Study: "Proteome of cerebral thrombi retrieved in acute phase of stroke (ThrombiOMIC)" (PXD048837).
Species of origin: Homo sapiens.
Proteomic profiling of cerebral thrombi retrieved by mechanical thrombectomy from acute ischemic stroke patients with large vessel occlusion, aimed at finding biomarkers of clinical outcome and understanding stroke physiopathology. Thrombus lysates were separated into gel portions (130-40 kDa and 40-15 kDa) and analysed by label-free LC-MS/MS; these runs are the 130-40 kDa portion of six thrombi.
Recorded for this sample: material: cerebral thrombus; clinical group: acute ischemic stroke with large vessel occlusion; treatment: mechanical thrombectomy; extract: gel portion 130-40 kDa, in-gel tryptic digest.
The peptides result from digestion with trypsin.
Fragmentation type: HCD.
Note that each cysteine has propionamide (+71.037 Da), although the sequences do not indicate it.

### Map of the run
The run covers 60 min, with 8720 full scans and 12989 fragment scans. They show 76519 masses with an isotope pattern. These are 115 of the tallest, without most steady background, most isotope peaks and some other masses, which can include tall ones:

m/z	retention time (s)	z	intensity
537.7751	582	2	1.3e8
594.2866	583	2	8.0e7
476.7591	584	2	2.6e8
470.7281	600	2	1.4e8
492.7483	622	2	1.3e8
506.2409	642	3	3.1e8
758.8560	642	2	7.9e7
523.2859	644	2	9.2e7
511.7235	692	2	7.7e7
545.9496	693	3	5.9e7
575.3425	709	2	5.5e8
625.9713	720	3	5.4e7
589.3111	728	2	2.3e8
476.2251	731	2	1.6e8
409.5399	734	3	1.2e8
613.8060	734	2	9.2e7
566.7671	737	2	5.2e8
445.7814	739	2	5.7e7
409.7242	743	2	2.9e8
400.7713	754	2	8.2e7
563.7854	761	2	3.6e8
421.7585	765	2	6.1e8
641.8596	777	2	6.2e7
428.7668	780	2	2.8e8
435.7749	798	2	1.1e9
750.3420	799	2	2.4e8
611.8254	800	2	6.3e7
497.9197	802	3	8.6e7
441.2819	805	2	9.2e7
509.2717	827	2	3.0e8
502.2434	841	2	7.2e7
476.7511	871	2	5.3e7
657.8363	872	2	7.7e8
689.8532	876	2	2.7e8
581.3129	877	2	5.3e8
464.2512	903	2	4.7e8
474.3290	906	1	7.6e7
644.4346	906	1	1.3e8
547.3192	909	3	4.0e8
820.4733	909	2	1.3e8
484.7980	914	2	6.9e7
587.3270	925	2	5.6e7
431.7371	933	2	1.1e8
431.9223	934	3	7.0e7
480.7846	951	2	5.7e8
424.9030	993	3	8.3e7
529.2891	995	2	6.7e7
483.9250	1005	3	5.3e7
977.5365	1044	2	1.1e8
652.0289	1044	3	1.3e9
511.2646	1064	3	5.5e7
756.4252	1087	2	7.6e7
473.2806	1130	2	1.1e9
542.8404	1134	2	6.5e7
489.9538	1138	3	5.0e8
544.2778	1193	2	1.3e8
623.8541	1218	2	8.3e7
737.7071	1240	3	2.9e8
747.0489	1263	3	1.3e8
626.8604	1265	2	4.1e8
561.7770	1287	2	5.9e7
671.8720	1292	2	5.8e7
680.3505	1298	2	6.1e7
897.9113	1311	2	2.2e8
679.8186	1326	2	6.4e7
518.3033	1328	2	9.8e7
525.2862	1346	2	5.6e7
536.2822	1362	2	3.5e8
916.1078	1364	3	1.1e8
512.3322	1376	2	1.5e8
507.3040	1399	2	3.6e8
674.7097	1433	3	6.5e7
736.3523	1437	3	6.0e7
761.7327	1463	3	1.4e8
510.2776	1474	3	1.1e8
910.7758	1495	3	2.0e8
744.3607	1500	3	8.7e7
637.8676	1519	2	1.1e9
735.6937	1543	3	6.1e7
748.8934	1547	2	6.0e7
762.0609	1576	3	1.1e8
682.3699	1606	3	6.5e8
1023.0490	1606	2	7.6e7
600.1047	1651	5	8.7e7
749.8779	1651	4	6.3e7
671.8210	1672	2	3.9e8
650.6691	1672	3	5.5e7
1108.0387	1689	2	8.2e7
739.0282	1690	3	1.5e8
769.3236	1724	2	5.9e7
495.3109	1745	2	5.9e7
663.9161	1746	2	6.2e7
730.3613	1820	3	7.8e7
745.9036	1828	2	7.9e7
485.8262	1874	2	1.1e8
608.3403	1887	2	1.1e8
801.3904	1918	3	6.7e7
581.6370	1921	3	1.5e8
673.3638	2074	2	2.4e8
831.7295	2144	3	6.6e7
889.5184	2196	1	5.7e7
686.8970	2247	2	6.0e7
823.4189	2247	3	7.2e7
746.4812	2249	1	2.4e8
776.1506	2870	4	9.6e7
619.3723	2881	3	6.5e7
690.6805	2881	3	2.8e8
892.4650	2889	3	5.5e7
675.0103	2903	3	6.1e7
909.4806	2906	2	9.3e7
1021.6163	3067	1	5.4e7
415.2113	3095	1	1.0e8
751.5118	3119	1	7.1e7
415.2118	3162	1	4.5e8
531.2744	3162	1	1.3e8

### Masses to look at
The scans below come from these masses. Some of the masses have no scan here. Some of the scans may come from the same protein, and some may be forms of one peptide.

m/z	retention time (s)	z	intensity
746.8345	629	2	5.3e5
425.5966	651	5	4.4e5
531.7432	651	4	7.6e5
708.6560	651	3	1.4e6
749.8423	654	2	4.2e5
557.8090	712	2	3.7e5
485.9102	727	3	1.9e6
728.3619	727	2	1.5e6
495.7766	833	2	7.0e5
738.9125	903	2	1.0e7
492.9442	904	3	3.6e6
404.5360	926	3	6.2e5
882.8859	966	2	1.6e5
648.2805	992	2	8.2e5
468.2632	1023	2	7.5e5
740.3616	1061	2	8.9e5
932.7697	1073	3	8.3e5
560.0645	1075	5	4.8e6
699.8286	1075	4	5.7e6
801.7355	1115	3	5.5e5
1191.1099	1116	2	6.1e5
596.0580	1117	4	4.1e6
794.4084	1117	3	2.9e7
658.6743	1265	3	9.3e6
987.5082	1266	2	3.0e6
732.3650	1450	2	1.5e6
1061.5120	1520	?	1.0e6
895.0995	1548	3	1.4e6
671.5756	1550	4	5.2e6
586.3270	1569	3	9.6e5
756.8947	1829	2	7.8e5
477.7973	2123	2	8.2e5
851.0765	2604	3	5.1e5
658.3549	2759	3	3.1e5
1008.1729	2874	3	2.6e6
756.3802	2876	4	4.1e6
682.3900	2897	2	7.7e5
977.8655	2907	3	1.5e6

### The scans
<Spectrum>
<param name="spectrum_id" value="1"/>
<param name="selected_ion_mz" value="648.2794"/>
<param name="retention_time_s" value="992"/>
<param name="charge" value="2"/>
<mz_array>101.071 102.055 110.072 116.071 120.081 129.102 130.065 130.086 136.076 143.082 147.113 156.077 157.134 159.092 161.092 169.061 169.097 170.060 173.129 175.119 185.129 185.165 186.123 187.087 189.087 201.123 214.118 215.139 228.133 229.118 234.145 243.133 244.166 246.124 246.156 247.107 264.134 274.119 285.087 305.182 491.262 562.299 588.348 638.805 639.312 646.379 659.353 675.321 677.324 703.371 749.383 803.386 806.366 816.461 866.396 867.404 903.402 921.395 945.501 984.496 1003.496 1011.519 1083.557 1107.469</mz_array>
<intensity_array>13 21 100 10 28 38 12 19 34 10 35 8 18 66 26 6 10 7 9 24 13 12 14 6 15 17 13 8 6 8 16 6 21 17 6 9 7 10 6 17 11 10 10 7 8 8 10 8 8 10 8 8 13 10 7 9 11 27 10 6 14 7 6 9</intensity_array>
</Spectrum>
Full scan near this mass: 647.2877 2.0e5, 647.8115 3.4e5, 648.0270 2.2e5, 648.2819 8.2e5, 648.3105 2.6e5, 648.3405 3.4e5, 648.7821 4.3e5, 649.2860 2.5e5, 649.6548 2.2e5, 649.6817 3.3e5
Annotation: 147.113 y1 +K, 234.145 y2 +S, 305.182 y3 +A, 491.262 y4 +W, 562.299 y5 +A, 677.324 y6 +D, 806.366 y7 +E, 921.395 y8 +D, 1107.469 y9 +W, 189.087 b2 +TS, 129.102 y1-H2O, 130.086 y1-NH3, 161.092 a2, 102.055 E immonium, 159.092 W immonium
Peptide matches:
#1 TSWDEDAWASK (almost certain, 99%)

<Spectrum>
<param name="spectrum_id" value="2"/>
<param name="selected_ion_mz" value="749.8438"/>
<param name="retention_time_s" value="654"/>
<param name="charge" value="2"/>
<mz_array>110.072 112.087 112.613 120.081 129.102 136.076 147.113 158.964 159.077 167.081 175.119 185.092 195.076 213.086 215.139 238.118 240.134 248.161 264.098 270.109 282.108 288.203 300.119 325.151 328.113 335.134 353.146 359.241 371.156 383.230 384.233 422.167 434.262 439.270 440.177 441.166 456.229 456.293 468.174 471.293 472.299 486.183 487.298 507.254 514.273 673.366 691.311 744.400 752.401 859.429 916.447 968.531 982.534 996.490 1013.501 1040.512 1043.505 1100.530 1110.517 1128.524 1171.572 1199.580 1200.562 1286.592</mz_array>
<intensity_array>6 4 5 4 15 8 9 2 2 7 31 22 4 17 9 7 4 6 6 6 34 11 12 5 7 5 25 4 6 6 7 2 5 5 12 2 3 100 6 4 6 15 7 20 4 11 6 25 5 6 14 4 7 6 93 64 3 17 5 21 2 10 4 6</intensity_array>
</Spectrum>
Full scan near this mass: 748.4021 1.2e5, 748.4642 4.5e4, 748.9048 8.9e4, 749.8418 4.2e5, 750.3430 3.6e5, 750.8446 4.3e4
Annotation: 175.119 y1 +R, 288.203 y2 +I, 359.241 y3 +A, 487.298 y4 +Q, 673.366 y6 +GE, 744.400 y7 +A, 859.429 y8 +D, 916.447 y9 +G, 1013.501 y10 +P, 507.254 y10++, 1128.524 y11 +S(fo), 1286.592 y13 +SA, 213.086 b2 +DP, 300.119 b3 +S, 371.156 b4 +A, 486.183 b5 +S(fo), 1110.517 y11-H2O, 195.076 b2-H2O, 282.108 b3-H2O, 353.146 b4-H2O, 468.174 b5-H2O, 185.092 a2, 159.077 int SA, 270.109 int S(fo)PG, 112.087 R-NH3 immonium
Peptide matches:
#1 DPSAS(fo)PGDAGEQAIR (highly likely, 90%)

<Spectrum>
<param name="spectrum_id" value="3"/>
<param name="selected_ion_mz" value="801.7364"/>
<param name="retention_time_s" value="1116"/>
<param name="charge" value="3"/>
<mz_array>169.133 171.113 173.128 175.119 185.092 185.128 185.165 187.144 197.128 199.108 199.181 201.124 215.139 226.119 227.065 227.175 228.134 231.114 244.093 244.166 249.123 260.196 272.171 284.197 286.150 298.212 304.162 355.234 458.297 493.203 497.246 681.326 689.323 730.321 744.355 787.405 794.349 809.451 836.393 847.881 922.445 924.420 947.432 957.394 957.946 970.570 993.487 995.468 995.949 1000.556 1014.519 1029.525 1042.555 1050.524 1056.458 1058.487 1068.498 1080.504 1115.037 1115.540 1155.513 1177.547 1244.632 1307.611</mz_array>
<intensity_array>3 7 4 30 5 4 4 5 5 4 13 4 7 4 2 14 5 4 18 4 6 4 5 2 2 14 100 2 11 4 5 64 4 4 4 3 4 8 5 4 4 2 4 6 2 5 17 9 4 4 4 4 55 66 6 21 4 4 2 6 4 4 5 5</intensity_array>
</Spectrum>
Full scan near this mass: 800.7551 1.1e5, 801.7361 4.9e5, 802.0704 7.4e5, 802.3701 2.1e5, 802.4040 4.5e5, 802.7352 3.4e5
Annotation: no ion series assigned
Peptide matches: unidentified

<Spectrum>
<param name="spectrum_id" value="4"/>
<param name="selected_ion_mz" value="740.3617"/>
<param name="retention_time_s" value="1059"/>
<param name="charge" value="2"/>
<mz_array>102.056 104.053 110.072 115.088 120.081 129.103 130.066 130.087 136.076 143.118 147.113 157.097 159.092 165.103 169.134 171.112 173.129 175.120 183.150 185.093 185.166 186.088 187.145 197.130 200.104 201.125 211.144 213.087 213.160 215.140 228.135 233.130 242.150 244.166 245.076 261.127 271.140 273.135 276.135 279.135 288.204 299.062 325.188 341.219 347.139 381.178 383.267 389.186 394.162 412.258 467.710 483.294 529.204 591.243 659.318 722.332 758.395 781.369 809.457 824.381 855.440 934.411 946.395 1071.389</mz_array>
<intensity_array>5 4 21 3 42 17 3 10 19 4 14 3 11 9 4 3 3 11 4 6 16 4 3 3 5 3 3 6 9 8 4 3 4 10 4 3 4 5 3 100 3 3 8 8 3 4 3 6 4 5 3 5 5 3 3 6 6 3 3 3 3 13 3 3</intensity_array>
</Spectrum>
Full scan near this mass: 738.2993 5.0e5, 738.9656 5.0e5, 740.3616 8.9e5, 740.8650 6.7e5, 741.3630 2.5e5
Annotation: 279.135 y2 +PY, 394.162 y3 +D, 722.332 y6 +LQS, 213.160 b2 +LV, 341.219 b3 +Q, 412.258 b4 +A, 483.294 b5 +A, 758.395 b7 +QM(ox), 591.243 y5-H2O, 185.166 a2, 271.140 int QAA, 347.139 int AQM(ox), 389.186 int QM(ox)L, 104.053 M immonium, 136.076 Y immonium
Peptide matches:
#1 LVQAAQM(ox)LQSDPY (almost certain, 99%)

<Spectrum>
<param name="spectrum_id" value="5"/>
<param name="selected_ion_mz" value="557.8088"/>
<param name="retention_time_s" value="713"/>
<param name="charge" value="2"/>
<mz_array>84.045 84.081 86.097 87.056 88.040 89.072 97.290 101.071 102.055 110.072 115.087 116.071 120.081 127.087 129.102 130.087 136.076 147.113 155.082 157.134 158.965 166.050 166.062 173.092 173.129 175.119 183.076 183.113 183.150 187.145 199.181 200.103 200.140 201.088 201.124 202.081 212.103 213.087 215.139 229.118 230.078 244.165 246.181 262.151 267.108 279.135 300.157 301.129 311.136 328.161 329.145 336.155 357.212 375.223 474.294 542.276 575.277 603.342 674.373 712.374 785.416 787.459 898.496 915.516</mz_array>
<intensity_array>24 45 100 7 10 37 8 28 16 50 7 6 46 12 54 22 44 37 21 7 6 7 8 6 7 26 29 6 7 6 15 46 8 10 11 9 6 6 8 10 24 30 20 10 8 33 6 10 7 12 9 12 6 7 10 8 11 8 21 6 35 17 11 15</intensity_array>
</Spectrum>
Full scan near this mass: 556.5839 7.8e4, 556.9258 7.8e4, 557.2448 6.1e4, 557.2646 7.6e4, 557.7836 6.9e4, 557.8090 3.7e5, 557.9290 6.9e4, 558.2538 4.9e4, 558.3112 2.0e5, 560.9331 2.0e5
Annotation: 147.113 y1 +K, 246.181 y2 +V, 375.223 y3 +E, 474.294 y4 +V, 603.342 y5 +E, 674.373 y6 +A, 787.459 y7 +L, 915.516 y8 +Q, 200.103 b2 +AQ, 328.161 b3 +Q, 129.102 y1-H2O, 130.087 y1-NH3, 357.212 y3-H2O, 898.496 y8-NH3, 183.076 b2-NH3, 311.136 b3-NH3, 300.157 int AEV, 84.045 E-H2O immonium, 84.081 K-NH3 immonium, 86.097 L/I immonium, 101.071 Q immonium, 102.055 E immonium
Peptide matches:
#1 AQQLAEVEVK (almost certain, 99%)

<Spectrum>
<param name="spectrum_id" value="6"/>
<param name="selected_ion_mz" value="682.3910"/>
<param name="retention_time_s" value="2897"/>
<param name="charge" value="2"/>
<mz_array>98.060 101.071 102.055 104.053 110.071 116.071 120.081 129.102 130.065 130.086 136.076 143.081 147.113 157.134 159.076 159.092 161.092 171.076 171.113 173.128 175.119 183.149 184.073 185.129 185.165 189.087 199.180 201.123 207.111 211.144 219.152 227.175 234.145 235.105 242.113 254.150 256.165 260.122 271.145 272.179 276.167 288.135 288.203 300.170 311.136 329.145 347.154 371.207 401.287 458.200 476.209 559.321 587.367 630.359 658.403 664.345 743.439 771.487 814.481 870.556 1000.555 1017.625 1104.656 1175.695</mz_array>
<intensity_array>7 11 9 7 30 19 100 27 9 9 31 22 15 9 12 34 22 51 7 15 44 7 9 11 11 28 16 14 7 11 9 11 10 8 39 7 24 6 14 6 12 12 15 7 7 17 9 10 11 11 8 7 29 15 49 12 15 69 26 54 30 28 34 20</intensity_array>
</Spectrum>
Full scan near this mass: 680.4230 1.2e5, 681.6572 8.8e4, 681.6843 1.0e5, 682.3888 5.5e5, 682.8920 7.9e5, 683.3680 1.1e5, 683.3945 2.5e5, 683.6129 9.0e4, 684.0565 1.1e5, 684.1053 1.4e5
Annotation: 175.119 y1 +R, 288.203 y2 +L, 401.287 y3 +L, 587.367 y4 +W, 658.403 y5 +A, 771.487 y6 +L, 870.556 y7 +V, 1017.625 y8 +F, 1104.656 y9 +S, 1175.695 y10 +A, 189.087 b2 +ST, 260.122 b3 +A, 347.154 b4 +S, 630.359 y11-NH3++, 171.076 b2-H2O, 242.113 b3-H2O, 329.145 b4-H2O, 476.209 b5-H2O, 161.092 a2, 157.134 int LA-CO, 159.076 int AS, 185.129 int LA, 199.180 int LL-CO, 227.175 int LL, 300.170 int WL, 371.207 int LAW, 120.081 F immonium, 159.092 W immonium
Peptide matches:
#1 STASFVLAWLLR (almost certain, 99%)

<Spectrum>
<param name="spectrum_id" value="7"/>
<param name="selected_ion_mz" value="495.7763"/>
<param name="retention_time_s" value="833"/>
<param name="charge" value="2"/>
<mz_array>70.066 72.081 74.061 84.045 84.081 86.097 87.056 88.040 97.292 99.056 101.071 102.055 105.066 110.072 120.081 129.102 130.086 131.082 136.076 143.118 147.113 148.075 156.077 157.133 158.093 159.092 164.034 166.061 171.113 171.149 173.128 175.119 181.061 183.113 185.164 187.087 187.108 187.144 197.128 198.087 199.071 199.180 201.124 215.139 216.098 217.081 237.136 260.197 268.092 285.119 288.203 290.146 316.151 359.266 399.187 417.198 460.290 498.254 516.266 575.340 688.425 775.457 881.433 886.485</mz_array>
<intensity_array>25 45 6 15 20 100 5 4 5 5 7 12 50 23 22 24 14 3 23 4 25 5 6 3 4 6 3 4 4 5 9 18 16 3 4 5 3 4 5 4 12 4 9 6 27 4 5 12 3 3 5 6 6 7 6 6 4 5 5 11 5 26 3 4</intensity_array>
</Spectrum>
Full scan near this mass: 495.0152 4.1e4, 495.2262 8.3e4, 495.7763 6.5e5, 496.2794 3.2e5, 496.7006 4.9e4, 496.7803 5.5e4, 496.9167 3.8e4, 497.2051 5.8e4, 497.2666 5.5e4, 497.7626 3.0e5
Annotation: 147.113 y1 +K, 260.197 y2 +L, 359.266 y3 +V, 575.340 y5 +SE, 688.425 y6 +L, 775.457 y7 +S, 216.098 b2 +SQ, 129.102 y1-H2O, 130.086 y1-NH3, 886.485 y8-NH3, 198.087 b2-H2O, 199.071 b2-NH3, 285.119 b3-H2O, 399.187 b4-NH3, 173.128 int SL-CO, 183.113 int SL-H2O, 201.124 int SL, 217.081 int SE, 316.151 int SEV, 417.198 int SLSE, 72.081 V immonium, 84.045 E-H2O immonium, 84.081 K-NH3 immonium, 86.097 L/I immonium, 101.071 Q immonium, 102.055 E immonium
Peptide matches:
#1 SQSLSEVLK (almost certain, 99%)

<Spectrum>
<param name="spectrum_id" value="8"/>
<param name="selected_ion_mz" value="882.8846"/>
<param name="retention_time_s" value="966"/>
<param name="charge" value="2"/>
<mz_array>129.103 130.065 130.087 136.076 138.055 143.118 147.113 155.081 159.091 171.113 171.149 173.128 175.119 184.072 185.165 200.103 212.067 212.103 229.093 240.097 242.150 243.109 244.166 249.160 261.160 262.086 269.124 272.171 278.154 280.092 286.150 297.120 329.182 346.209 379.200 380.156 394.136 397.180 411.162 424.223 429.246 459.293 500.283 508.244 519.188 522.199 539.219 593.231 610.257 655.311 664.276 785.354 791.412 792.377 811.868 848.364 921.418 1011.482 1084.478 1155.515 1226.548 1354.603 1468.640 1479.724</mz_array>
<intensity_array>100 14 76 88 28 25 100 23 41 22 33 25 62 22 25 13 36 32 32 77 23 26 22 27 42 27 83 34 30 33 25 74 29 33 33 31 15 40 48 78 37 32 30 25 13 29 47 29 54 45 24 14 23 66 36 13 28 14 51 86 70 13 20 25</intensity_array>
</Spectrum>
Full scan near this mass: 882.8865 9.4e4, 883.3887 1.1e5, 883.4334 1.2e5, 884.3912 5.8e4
Annotation: 147.113 y1 +K, 278.154 y2 +M, 379.200 y3 +T, 508.244 y4 +E, 655.311 y5 +F, 792.377 y6 +H, 921.418 y7 +E, 1084.478 y8 +Y, 1155.515 y9 +A, 1226.548 y10 +A, 1354.603 y11 +Q, 1468.640 y12 +N, 811.868 y14++ +PG, 240.097 b2 +(fo)-NP, 297.120 b3 +G, 411.162 b4 +N, 539.219 b5 +Q, 610.257 b6 +A, 129.103 y1-H2O, 130.087 y1-NH3, 280.092 b3-NH3, 394.136 b4-NH3, 522.199 b5-NH3, 593.231 b6-NH3, 664.276 b7-NH3, 212.103 a2, 269.124 a3, 155.081 int PG, 200.103 int QA, 243.109 int NQ, 397.180 int PGNQ, 136.076 Y immonium
Peptide matches:
#1 (fo)-NPGNQAAYEHFETMK (more likely than not, 75%)

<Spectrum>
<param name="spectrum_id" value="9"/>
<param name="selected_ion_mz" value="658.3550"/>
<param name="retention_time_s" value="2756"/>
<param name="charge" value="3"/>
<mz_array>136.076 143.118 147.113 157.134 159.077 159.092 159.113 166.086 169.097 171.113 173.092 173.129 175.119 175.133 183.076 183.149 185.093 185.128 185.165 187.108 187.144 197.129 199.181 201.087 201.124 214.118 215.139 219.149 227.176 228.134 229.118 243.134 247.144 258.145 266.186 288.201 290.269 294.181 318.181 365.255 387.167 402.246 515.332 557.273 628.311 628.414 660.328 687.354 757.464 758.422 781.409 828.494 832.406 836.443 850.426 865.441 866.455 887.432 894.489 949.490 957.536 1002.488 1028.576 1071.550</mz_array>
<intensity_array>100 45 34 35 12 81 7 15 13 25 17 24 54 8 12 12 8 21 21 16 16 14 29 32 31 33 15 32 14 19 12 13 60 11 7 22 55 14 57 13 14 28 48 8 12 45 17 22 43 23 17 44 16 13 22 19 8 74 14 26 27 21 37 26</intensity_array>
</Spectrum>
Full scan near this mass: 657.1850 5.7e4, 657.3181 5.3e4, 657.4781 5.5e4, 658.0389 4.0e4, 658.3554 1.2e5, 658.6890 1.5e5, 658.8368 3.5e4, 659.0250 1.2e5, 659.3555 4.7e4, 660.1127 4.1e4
Annotation: 175.119 y1 +R, 288.201 y2 +L, 402.246 y3 +N, 515.332 y4 +L, 628.414 y5 +L, 757.464 y6 +E, 828.494 y7 +A, 957.536 y8 +E, 1028.576 y9 +A, 171.113 b2 +AV, 557.273 b5 +WAE, 628.311 b6 +A, 832.406 b8 +GF, 143.118 a2, 318.181 int GFL, 387.167 int WAE, 159.092 W immonium
Peptide matches:
#1 AVWAEAGFLAEAELLNLR (almost certain, 99%)

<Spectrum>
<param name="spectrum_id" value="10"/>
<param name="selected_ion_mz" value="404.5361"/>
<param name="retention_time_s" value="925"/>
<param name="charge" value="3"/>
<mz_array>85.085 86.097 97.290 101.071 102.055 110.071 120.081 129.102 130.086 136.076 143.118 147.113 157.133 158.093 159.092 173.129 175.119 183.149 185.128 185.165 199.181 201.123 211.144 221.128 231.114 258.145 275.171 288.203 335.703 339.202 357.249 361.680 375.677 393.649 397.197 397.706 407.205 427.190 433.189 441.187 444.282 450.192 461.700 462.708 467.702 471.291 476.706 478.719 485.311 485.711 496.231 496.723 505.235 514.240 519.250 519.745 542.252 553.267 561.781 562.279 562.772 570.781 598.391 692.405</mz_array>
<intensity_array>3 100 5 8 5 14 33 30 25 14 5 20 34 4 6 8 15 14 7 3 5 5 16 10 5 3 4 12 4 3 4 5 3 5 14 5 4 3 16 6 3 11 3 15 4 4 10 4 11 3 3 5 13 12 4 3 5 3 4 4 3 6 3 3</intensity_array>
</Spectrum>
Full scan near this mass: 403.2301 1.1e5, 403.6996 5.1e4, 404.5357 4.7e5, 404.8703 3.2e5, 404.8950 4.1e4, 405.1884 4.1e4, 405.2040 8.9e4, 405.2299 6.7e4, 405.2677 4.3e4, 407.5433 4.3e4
Annotation: 147.113 y1 +K, 478.719 y8++, 514.240 y9++ +A, 570.781 y10++ +L, 185.128 b2 +AL, 129.102 y1-H2O, 130.086 y1-NH3, 505.235 y9-H2O++, 561.781 y10-H2O++, 157.133 a2, 86.097 L/I immonium, 101.071 Q immonium, 562.279 y10-H2O++ M+1
Peptide matches:
#1 ALASQLQDSLK plus a calcium ion in place of two protons (+37.947 Da), site not determined (less likely, 25%)

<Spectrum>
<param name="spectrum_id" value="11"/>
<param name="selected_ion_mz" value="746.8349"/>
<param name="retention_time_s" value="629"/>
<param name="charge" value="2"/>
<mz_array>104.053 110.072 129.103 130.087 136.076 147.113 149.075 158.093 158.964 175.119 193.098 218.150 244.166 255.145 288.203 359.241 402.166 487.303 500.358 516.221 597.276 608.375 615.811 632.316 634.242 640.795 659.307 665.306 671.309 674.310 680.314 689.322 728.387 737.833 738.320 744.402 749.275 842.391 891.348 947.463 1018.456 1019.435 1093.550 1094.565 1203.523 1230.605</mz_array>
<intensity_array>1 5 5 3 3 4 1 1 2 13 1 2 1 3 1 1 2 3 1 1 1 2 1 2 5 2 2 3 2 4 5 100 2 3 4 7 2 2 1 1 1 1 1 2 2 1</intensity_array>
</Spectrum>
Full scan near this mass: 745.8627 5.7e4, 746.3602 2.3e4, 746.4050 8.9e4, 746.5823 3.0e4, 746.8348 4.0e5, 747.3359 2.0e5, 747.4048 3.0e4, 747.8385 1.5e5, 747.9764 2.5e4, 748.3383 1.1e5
Annotation: no ion series assigned
Peptide matches: unassigned

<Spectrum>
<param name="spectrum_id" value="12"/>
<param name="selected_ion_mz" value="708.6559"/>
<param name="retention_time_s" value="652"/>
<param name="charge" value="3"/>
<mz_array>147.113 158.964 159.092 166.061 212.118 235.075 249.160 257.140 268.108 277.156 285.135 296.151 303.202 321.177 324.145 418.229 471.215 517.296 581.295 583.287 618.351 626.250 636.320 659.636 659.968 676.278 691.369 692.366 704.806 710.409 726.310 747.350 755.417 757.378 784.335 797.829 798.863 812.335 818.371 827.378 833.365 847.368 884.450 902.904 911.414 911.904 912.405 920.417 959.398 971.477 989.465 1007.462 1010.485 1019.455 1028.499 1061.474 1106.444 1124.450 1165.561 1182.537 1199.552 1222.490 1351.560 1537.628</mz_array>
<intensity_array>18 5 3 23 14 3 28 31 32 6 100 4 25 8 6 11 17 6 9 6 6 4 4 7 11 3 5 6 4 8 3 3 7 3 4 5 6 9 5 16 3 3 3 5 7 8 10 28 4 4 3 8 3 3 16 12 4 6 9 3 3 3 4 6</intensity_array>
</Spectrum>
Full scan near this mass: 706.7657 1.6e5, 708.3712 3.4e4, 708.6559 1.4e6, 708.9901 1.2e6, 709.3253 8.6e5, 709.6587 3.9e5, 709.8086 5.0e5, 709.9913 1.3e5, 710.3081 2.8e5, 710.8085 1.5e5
Annotation: 147.113 y1 +K, 303.202 y3 +GV, 418.229 y4 +D, 517.296 y5 +V, 618.351 y6 +T, 884.450 y8 +EH, 971.477 y9 +S, 1028.499 y10 +G, 1165.561 y11 +H, 583.287 y11++, 798.863 y15++, 827.378 y16++ +G, 920.417 y17++ +W, 659.636 y18+++ +H, 285.135 b2 +FH, 471.215 b3 +W, 959.398 b8, 1010.485 y10-H2O, 818.371 y16-H2O++, 911.414 y17-H2O++, 911.904 y17-NH3++, 812.335 b7-H2O, 1222.490 b11-H2O, 1351.560 b12-H2O, 676.278 b12-H2O++, 257.140 a2, 296.151 int HW-CO, 324.145 int HW, 159.092 W immonium, 659.968 y18+++ M+1, 912.405 y17-NH3++ M+1
Peptide matches:
#1 FHWGSTNEHGSEHTVDGVK (almost certain, 99%)

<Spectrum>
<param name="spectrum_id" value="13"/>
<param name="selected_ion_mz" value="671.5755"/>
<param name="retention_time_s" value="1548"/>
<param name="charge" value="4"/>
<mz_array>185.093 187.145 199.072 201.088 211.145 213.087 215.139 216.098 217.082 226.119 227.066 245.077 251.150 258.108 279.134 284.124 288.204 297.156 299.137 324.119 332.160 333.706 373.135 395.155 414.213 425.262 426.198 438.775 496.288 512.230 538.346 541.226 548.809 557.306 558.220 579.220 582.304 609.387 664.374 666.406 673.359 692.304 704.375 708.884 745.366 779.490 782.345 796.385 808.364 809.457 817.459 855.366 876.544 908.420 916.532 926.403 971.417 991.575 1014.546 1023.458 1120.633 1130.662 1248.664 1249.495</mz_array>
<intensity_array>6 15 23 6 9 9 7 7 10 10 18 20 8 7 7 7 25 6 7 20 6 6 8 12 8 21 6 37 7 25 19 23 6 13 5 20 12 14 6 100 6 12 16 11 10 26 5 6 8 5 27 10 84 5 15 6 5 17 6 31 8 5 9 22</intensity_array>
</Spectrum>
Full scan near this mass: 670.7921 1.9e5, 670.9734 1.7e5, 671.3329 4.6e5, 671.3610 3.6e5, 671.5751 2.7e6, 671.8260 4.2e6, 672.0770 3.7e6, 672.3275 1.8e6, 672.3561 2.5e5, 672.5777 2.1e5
Annotation: 288.204 y2 +LR, 425.262 y3 +H, 538.346 y4 +I, 609.387 y5 +A, 666.406 y6 +G, 333.706 y6++, 779.490 y7 +L, 876.544 y8 +P, 438.775 y8++, 991.575 y9 +D, 496.288 y9++, 1248.664 y12 +GAE, 708.884 y14++ +PA, 245.077 b2 +ED, 782.345 b14++, 227.066 b2-H2O, 324.119 b3-H2O, 395.155 b4-H2O, 558.220 b5-H2O, 808.364 b7-H2O, 217.082 a2, 185.093 int DP-CO, 201.088 int AE, 211.145 int PL, 213.087 int DP, 226.119 int PAG, 251.150 int LH, 258.108 int GAE, 284.124 int DPA, 297.156 int PAGA, 332.160 int PAY, 373.135 int GAED, 414.213 int YLH, 426.198 int PAGAE, 541.226 int PAGAED, 579.220 int HYYD, 582.304 int PAYLH, 745.366 int PAYLHY
Peptide matches:
#1 EDPAYLHYYDPAGAEDPLGAIHLR (almost certain, 99%)

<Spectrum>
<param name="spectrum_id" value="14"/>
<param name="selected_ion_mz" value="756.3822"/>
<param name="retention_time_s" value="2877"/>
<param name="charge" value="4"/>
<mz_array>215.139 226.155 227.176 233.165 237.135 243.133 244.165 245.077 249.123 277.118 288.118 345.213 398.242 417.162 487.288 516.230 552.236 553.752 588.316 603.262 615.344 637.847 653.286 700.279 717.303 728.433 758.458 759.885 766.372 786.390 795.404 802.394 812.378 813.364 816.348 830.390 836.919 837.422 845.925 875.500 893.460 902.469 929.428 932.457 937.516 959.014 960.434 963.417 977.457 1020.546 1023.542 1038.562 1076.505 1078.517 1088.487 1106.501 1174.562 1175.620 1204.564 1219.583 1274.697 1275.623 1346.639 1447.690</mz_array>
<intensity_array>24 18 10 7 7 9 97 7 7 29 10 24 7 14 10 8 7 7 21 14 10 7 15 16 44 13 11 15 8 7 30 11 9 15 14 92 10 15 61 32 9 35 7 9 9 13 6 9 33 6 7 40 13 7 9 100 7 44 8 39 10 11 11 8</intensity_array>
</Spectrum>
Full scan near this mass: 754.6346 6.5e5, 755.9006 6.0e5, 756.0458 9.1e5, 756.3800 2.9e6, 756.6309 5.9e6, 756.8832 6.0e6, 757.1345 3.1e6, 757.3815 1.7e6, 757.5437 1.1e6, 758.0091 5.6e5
Annotation: 244.165 y2 +PK, 345.213 y3 +T, 487.288 y5 +AA, 615.344 y6 +Q, 728.433 y7 +L, 875.500 y8 +F, 1038.562 y9 +Y, 1175.620 y10 +H, 588.316 y10++, 1274.697 y11 +V, 637.847 y11++, 759.885 y13++ +DE, 795.404 y14++ +A, 845.925 y15++ +T, 902.469 y16++ +I, 959.014 y17++ +I, 1023.542 y18++ +E, 893.460 y23+++, 603.262 b5, 717.303 b6 +N, 830.390 b7 +L, 977.457 b8 +F, 1106.501 b9 +E, 553.752 b9++, 1219.583 b10 +I, 226.155 y2-H2O, 398.242 y4-H2O, 1020.546 y9-H2O, 786.390 y14-H2O++, 836.919 y15-H2O++, 837.422 y15-NH3++, 700.279 b6-NH3, 812.378 b7-H2O, 813.364 b7-NH3, 960.434 b8-NH3, 1088.487 b9-H2O, 802.394 a7, 215.139 int IT, 227.176 int II, 237.135 int VH, 243.133 int EI, 245.077 int DE, 249.123 int FE-CO, 277.118 int FE, 288.118 int TAD, 417.162 int TADE
Peptide matches:
#1 KSEEENLFEIITADEVHYFLQAATPK (almost certain, 99%)

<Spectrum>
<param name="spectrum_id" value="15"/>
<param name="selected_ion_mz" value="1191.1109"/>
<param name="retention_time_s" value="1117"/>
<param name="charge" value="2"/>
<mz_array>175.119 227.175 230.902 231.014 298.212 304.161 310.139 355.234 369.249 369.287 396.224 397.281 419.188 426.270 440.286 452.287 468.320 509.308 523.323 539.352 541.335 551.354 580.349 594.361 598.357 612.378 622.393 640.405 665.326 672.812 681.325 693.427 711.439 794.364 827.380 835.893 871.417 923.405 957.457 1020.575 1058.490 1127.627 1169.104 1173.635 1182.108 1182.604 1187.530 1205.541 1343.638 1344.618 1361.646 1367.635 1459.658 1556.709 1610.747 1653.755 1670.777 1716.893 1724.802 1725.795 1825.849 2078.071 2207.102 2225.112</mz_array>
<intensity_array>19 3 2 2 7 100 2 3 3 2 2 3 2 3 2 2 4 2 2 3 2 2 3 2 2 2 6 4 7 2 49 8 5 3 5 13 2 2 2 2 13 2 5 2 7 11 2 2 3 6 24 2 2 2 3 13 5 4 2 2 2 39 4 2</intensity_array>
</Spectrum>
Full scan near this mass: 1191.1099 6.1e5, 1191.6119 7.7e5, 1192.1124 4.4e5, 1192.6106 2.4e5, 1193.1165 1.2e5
Annotation: 175.119 y1 +R, 304.161 y2 +E, 419.188 y3 +D, 665.326 y5 +VF, 794.364 y6 +E, 923.405 y7 +E, 1361.646 y11, 681.325 y11++, 1670.777 y14 +PPD, 835.893 y14++, 871.417 y15++ +A, 957.457 y17++ +AT, 227.175 b2 +LL, 298.212 b3 +A, 397.281 b4 +V, 468.320 b5 +A, 539.352 b6 +A, 640.405 b7 +T, 711.439 b8 +A, 1020.575 b11 +PPD, 1716.893 b17, 2078.071 b20 +VFD, 2207.102 b21 +E, 1343.638 y11-H2O, 1344.618 y11-NH3, 672.812 y11-NH3++, 1459.658 y12-NH3, 1556.709 y13-NH3, 1653.755 y14-NH3, 827.380 y14-NH3++, 1724.802 y15-NH3, 1825.849 y16-NH3, 622.393 b7-H2O, 693.427 b8-H2O, 369.287 a4, 1182.108 precursor-H2O++, 1182.604 precursor-NH3++, 310.139 int PPD, 355.234 int LAVA, 1725.795 y15-NH3 M+1
Peptide matches:
#1 LLAVAATAPPDAPNREEVFDER (almost certain, 99%)

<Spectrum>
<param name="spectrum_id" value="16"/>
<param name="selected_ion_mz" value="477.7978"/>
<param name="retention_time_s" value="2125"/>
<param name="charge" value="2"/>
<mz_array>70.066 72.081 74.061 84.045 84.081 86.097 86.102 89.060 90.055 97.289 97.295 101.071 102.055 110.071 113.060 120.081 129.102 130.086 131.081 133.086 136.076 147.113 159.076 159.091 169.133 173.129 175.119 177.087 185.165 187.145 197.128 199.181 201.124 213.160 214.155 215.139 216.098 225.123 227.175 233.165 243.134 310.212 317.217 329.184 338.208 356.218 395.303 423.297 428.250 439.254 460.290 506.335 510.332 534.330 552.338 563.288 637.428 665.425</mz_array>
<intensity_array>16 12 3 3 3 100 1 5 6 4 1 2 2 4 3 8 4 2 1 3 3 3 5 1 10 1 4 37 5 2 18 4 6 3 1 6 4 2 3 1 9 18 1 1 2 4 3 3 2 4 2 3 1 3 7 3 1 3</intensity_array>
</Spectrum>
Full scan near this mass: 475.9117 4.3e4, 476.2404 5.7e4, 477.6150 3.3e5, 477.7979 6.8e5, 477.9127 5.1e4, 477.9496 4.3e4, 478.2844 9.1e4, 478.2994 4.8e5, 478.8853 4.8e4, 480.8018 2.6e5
Annotation: 90.055 y1 +A, 177.087 y2 +S, 243.134 b2 +EL, 356.218 b3 +L, 552.338 b5 +PV, 665.425 b6 +L, 159.076 y2-H2O, 225.123 b2-H2O, 338.208 b3-H2O, 534.330 b5-H2O, 102.055 a1, 215.139 a2, 637.428 a6, 169.133 int PV-CO, 173.129 int IS-CO, 185.165 int VL-CO, 197.128 int PV, 199.181 int LL-CO, 201.124 int IS, 213.160 int VL, 227.175 int LL, 310.212 int LPV, 423.297 int LLPV, 510.332 int PVLIS, 70.066 P immonium, 72.081 V immonium, 84.045 E-H2O immonium, 86.097 L/I immonium
Peptide matches:
#1 ELLPVLISA (almost certain, 99%)

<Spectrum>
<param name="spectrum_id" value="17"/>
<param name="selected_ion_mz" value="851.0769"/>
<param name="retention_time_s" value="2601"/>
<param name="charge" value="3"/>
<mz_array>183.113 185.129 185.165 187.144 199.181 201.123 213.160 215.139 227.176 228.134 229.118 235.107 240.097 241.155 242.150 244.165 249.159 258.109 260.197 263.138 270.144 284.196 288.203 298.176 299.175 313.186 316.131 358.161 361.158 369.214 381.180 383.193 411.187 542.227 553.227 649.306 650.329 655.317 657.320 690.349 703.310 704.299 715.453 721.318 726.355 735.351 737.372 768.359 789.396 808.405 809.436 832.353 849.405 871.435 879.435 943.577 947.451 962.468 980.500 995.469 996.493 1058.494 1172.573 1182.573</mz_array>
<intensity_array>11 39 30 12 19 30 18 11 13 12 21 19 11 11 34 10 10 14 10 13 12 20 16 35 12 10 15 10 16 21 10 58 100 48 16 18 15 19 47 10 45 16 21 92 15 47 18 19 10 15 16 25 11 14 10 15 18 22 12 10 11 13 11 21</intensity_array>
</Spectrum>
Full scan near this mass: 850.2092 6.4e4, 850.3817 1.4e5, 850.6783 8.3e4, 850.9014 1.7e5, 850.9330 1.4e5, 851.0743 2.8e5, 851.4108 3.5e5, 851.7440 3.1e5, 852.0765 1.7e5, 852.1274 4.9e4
Annotation: 381.180 y3 +M(ox)SK, 553.227 y5 +GD, 721.318 y7 +PA, 361.158 y7++, 962.468 y9 +LQ, 411.187 b4, 542.227 b5 +M, 655.317 b6 +I, 726.355 b7 +A, 240.097 y4-NH3++, 657.320 y7-CH4SO, 703.310 y7-H2O, 704.299 y7-NH3, 832.353 y8-NH3, 996.493 y19-H2O++, 995.469 b10-H2O, 383.193 a4
Peptide matches:
#1 (pyro)-QEGLMIASSLLNEGYLQPAGDM(ox)SK (highly likely, 90%)

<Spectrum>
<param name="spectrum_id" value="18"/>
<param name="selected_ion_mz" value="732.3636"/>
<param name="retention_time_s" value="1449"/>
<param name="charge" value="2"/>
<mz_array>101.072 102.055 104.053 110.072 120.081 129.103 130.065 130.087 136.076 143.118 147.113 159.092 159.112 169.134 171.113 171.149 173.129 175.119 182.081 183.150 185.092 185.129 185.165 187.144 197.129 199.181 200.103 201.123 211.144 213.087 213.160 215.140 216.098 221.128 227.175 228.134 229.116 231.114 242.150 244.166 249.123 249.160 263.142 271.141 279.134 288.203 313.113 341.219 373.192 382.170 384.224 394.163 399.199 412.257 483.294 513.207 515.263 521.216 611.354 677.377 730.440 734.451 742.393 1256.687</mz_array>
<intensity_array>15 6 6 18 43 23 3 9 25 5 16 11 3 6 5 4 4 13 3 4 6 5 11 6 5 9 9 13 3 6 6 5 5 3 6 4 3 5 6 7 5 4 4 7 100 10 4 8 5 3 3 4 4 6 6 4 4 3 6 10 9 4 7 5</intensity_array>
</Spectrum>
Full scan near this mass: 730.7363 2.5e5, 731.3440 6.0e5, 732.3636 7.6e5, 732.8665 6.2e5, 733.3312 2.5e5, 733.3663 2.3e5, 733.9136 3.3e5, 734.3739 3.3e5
Compared with scan 4, this peptide measures about 16.00 Da lighter. Shared peaks include scan 4's b2, b3, b4, b5, y2 and y3. Shifted by that mass: scan 4's b7 to 742.393.
Annotation: 182.081 y1 +Y, 279.134 y2 +P, 394.163 y3 +D, 213.160 b2 +LV, 341.219 b3 +Q, 412.257 b4 +A, 483.294 b5 +A, 611.354 b6 +Q, 742.393 b7 +M, 185.165 a2, 271.141 int QAA, 373.192 int QML, 399.199 int QAAQ, 101.072 Q immonium, 104.053 M immonium, 136.076 Y immonium
Peptide matches:
#1 LVQAAQMLQSDPY (almost certain, 99%)

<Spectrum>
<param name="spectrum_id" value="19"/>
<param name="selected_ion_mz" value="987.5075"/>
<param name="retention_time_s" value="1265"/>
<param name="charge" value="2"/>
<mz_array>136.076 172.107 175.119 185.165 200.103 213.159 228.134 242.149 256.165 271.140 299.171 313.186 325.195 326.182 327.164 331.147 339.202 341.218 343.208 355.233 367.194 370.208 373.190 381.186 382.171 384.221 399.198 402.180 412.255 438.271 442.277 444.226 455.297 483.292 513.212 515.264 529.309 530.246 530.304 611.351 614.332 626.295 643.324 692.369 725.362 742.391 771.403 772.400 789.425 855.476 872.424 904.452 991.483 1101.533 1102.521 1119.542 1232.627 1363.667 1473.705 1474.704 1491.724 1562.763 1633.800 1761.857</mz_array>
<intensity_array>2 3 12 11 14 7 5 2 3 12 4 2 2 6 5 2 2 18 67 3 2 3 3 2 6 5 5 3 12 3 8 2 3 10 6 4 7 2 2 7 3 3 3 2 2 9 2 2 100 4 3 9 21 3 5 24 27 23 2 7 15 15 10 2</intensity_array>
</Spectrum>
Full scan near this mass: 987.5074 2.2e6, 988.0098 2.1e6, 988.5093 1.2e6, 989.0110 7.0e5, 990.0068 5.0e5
Relative to scan 18, the neutral mass is about 510.29 Da heavier. Recurring here: scan 18's b2, b3, b4, b5, b6 and b7. Moved by the same mass: that scan's y1 to 692.369 (y6 here), y2 to 789.425 (y7 here), y3 to 904.452 (y8 here).
Annotation: 175.119 y1 +R, 343.208 y3 +PA, 442.277 y4 +V, 529.309 y5 +S, 692.369 y6 +Y, 789.425 y7 +P, 904.452 y8 +D, 991.483 y9 +S, 1119.542 y10 +Q, 1232.627 y11 +L, 1363.667 y12 +M, 1491.724 y13 +Q, 1562.763 y14 +A, 1633.800 y15 +A, 1761.857 y16 +Q, 213.159 b2 +LV, 341.218 b3 +Q, 412.255 b4 +A, 483.292 b5 +A, 611.351 b6 +Q, 742.391 b7 +M, 855.476 b8 +L, 326.182 y3-NH3, 772.400 y7-NH3, 1101.533 y10-H2O, 1102.521 y10-NH3, 1473.705 y13-H2O, 1474.704 y13-NH3, 872.424 y16-H2O++, 725.362 b7-NH3, 185.165 a2, 455.297 a5, 172.107 int QA-CO, 200.103 int QA, 228.134 int VQ, 242.149 int LQ, 271.140 int QAA, 299.171 int VQA, 370.208 int VQAA, 373.190 int QML, 399.198 int QAAQ, 402.180 int AAQM, 444.226 int AQML, 136.076 Y immonium
Peptide matches:
#1 LVQAAQMLQSDPYSVPAR (almost certain, 99%)

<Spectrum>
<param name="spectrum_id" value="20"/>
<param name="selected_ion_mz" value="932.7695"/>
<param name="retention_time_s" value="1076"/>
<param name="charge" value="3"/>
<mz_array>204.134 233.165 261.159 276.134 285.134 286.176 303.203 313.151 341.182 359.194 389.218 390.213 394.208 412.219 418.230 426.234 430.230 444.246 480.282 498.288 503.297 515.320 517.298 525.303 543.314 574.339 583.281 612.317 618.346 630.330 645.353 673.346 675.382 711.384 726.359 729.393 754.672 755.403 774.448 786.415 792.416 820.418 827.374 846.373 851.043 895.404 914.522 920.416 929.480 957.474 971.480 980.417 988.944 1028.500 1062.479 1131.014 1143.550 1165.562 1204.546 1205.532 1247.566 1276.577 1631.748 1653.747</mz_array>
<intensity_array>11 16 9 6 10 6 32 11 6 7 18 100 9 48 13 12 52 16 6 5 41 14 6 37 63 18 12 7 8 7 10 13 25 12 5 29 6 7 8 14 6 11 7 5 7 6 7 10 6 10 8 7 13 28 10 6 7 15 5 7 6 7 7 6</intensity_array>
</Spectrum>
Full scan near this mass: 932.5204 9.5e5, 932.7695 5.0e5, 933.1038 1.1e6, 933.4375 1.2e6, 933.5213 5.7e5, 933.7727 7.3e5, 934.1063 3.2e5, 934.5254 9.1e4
Relative to scan 12, this peptide measures about 672.34 Da heavier. Shared peaks include scan 12's y5, y6, y9, y10, y11, y11++, y16++ and y17++. Moved by the same mass: scan 12's b2 to 957.474 (b7 here), b3 to 1143.550 (b8 here), b8 to 1631.748 (b13 here).
Annotation: 303.203 y3 +GVK, 418.230 y4 +D, 517.298 y5 +V, 618.346 y6 +T, 755.403 y7 +H, 971.480 y9 +SE, 1028.500 y10 +G, 1165.562 y11 +H, 583.281 y11++, 1653.747 y16, 827.374 y16++, 920.416 y17++ +W, 988.944 y18++ +H, 1062.479 y19++ +F, 1131.014 y20++ +H, 1204.546 y21++ +F, 261.159 b2 +LF, 389.218 b3 +Q, 673.346 b5 +FH, 820.418 b6 +F, 957.474 b7 +H, 1143.550 b8 +W, 1631.748 b13, 286.176 y3-NH3, 233.165 a2, 645.353 a5, 792.416 a6, 929.480 a7
Peptide matches:
#1 LFQFHFHWGSTNEHGSEHTVDGVK (almost certain, 99%)

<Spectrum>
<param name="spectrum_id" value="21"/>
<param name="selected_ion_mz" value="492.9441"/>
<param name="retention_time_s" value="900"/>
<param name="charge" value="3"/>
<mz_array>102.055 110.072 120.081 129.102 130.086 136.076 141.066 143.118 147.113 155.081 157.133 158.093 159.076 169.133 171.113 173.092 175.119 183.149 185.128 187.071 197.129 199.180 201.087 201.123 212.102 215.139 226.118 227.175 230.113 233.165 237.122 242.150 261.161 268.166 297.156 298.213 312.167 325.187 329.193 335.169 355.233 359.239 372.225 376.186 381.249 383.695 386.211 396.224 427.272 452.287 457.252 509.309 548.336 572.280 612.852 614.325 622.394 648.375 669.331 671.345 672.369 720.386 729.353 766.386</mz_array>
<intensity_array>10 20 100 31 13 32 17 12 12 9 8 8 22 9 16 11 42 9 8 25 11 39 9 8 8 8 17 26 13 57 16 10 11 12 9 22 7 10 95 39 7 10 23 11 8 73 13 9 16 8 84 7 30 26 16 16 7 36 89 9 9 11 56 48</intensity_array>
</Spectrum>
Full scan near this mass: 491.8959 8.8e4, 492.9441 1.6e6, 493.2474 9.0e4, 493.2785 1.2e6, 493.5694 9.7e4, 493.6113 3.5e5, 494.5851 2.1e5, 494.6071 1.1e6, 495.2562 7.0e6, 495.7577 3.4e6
Compared with scan 15, this peptide measures about 904.40 Da lighter. Shared peaks include scan 15's b2, b3 and y1. Moved by the same mass, divided by the ion's charge: that scan's y11 to 457.252 (y4 here), y14 to 766.386 (y7 here), y14++ to 383.695 (y7++ here).
Annotation: 175.119 y1 +R, 386.211 y3 +PN, 457.252 y4 +A, 572.280 y5 +D, 669.331 y6 +P, 335.169 y6++, 766.386 y7 +P, 383.695 y7++, 227.175 b2 +LL, 298.213 b3 +A, 158.093 y1-NH3, 622.394 b7-H2O, 199.180 a2, 242.150 int AVA, 355.233 int LAVA
Peptide matches:
#1 LLAVAATAPPDAPNR (almost certain, 99%)

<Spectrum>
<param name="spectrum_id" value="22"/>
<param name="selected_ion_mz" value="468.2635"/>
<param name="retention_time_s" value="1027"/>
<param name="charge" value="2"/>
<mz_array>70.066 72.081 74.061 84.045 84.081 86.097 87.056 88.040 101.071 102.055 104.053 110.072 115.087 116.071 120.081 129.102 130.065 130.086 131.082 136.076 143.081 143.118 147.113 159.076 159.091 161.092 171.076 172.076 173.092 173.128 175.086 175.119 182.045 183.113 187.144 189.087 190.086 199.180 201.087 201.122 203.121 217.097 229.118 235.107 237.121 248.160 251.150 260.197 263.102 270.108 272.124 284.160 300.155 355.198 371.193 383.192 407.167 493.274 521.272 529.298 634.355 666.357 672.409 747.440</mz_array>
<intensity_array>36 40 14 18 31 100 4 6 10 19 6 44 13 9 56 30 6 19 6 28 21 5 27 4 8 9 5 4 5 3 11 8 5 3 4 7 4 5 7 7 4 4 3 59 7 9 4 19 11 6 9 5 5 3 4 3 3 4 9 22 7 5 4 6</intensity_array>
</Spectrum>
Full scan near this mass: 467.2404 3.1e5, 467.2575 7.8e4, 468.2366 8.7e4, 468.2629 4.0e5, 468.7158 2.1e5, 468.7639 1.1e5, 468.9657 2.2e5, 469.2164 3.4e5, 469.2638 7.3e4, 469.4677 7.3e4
Annotation: 147.113 y1 +K, 248.160 y2 +T, 521.272 y4 +SW, 634.355 y5 +I, 747.440 y6 +L, 189.087 b2 +ST, 129.102 y1-H2O, 130.086 y1-NH3, 171.076 b2-H2O, 284.160 b3-H2O, 161.092 a2, 74.061 T immonium, 84.081 K-NH3 immonium, 86.097 L/I immonium, 159.091 W immonium
Peptide matches:
#1 STLISWTK (almost certain, 99%)

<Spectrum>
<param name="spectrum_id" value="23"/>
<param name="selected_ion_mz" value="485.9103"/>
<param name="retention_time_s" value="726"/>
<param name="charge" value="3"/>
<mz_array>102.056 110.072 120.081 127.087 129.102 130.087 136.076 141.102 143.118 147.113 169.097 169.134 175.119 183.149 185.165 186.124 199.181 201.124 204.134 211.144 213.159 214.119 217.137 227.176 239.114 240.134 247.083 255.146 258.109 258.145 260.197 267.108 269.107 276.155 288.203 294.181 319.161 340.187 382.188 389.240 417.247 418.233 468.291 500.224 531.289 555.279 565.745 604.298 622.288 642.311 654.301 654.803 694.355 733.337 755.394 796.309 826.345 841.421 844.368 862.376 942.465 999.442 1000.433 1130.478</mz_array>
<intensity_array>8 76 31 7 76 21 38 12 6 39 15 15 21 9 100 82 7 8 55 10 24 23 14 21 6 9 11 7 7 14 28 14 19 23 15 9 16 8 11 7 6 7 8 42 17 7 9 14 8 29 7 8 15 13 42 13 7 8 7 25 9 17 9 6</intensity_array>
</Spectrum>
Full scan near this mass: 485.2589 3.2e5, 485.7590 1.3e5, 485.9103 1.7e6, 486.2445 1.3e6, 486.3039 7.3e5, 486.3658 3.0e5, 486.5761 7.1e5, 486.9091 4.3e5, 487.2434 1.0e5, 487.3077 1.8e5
Annotation: 147.113 y1 +K, 204.134 y2 +G, 319.161 y3 +D, 418.233 y4 +V, 604.298 y6 +GE, 733.337 y7 +E, 862.376 y8 +E, 999.442 y9 +H, 500.224 y9++, 1130.478 y10 +M, 565.745 y10++, 622.288 y11++ +I, 213.159 b2 +LV, 129.102 y1-H2O, 130.087 y1-NH3, 186.124 y2-H2O, 844.368 y8-H2O, 185.165 a2, 382.188 int IMH, 102.056 E immonium, 110.072 H immonium
Peptide matches:
#1 LVIMHEEGEVDGK (almost certain, 99%)

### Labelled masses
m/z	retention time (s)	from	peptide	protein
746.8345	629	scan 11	unknown	-
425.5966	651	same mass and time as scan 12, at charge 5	FHWGSTNEHGSEHTVDGVK	CA1
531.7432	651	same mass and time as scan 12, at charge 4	FHWGSTNEHGSEHTVDGVK	CA1
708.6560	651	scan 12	FHWGSTNEHGSEHTVDGVK	CA1
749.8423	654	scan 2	DPSAS(fo)PGDAGEQAIR	VCL
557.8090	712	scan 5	AQQLAEVEVK	MVP
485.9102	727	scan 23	LVIMHEEGEVDGK	VCL
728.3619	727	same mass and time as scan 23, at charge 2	LVIMHEEGEVDGK	VCL
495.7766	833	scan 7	SQSLSEVLK	PTPRJ
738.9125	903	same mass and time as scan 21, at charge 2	LLAVAATAPPDAPNR	VCL
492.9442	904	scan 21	LLAVAATAPPDAPNR	VCL
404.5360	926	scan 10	ALASQLQDSLK + a calcium ion in place of two protons (+37.947 Da) (site open) (only a guess)	VCL, if the peptide is right
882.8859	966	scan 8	(fo)-NPGNQAAYEHFETMK (uncertain)	VCL, if the peptide is right
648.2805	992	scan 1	TSWDEDAWASK	VCL
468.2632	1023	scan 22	STLISWTK	HK3
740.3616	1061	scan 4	LVQAAQM(ox)LQSDPY	VCL
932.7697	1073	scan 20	LFQFHFHWGSTNEHGSEHTVDGVK	CA1
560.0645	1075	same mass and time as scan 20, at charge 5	LFQFHFHWGSTNEHGSEHTVDGVK	CA1
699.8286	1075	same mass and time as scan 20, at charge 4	LFQFHFHWGSTNEHGSEHTVDGVK	CA1
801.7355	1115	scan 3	unknown	-
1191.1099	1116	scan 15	LLAVAATAPPDAPNREEVFDER	VCL
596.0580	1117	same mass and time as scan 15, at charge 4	LLAVAATAPPDAPNREEVFDER	VCL
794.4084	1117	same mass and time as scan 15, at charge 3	LLAVAATAPPDAPNREEVFDER	VCL
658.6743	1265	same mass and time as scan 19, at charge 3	LVQAAQMLQSDPYSVPAR	VCL
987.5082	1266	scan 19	LVQAAQMLQSDPYSVPAR	VCL
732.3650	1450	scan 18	LVQAAQMLQSDPY	VCL
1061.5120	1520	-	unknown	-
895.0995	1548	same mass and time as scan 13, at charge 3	EDPAYLHYYDPAGAEDPLGAIHLR	PLEK
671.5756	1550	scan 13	EDPAYLHYYDPAGAEDPLGAIHLR	PLEK
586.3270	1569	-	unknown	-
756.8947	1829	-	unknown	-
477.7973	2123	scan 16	ELLPVLISA	VCL
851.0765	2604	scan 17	(pyro)-QEGLMIASSLLNEGYLQPAGDM(ox)SK	PLEK
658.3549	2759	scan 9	AVWAEAGFLAEAELLNLR	TKT
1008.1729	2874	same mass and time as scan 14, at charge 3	KSEEENLFEIITADEVHYFLQAATPK	PLEK
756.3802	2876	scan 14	KSEEENLFEIITADEVHYFLQAATPK	PLEK
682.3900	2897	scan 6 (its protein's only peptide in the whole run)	STASFVLAWLLR	LRBA (rests on one peptide)
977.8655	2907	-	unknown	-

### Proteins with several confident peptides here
- Scans 1, 2, 4, 15, 16, 18, 19, 21 and 23: 8 peptides of Vinculin (VCL, P18206). These scans cover residues 23-35, 88-105, 200-208, 251-261, 286-300 and 608-629 of its 1134 residues. Scans 8 and 10 may belong here too.
- Scans 12 and 20: 2 peptides of Carbonic anhydrase 1 (CA1, P00915). These scans cover residues 91-114 of its 261 residues.
- Scans 13, 14 and 17: 3 peptides of Pleckstrin (PLEK, P08567). These scans cover residues 175-198, 270-293 and 308-333 of its 350 residues.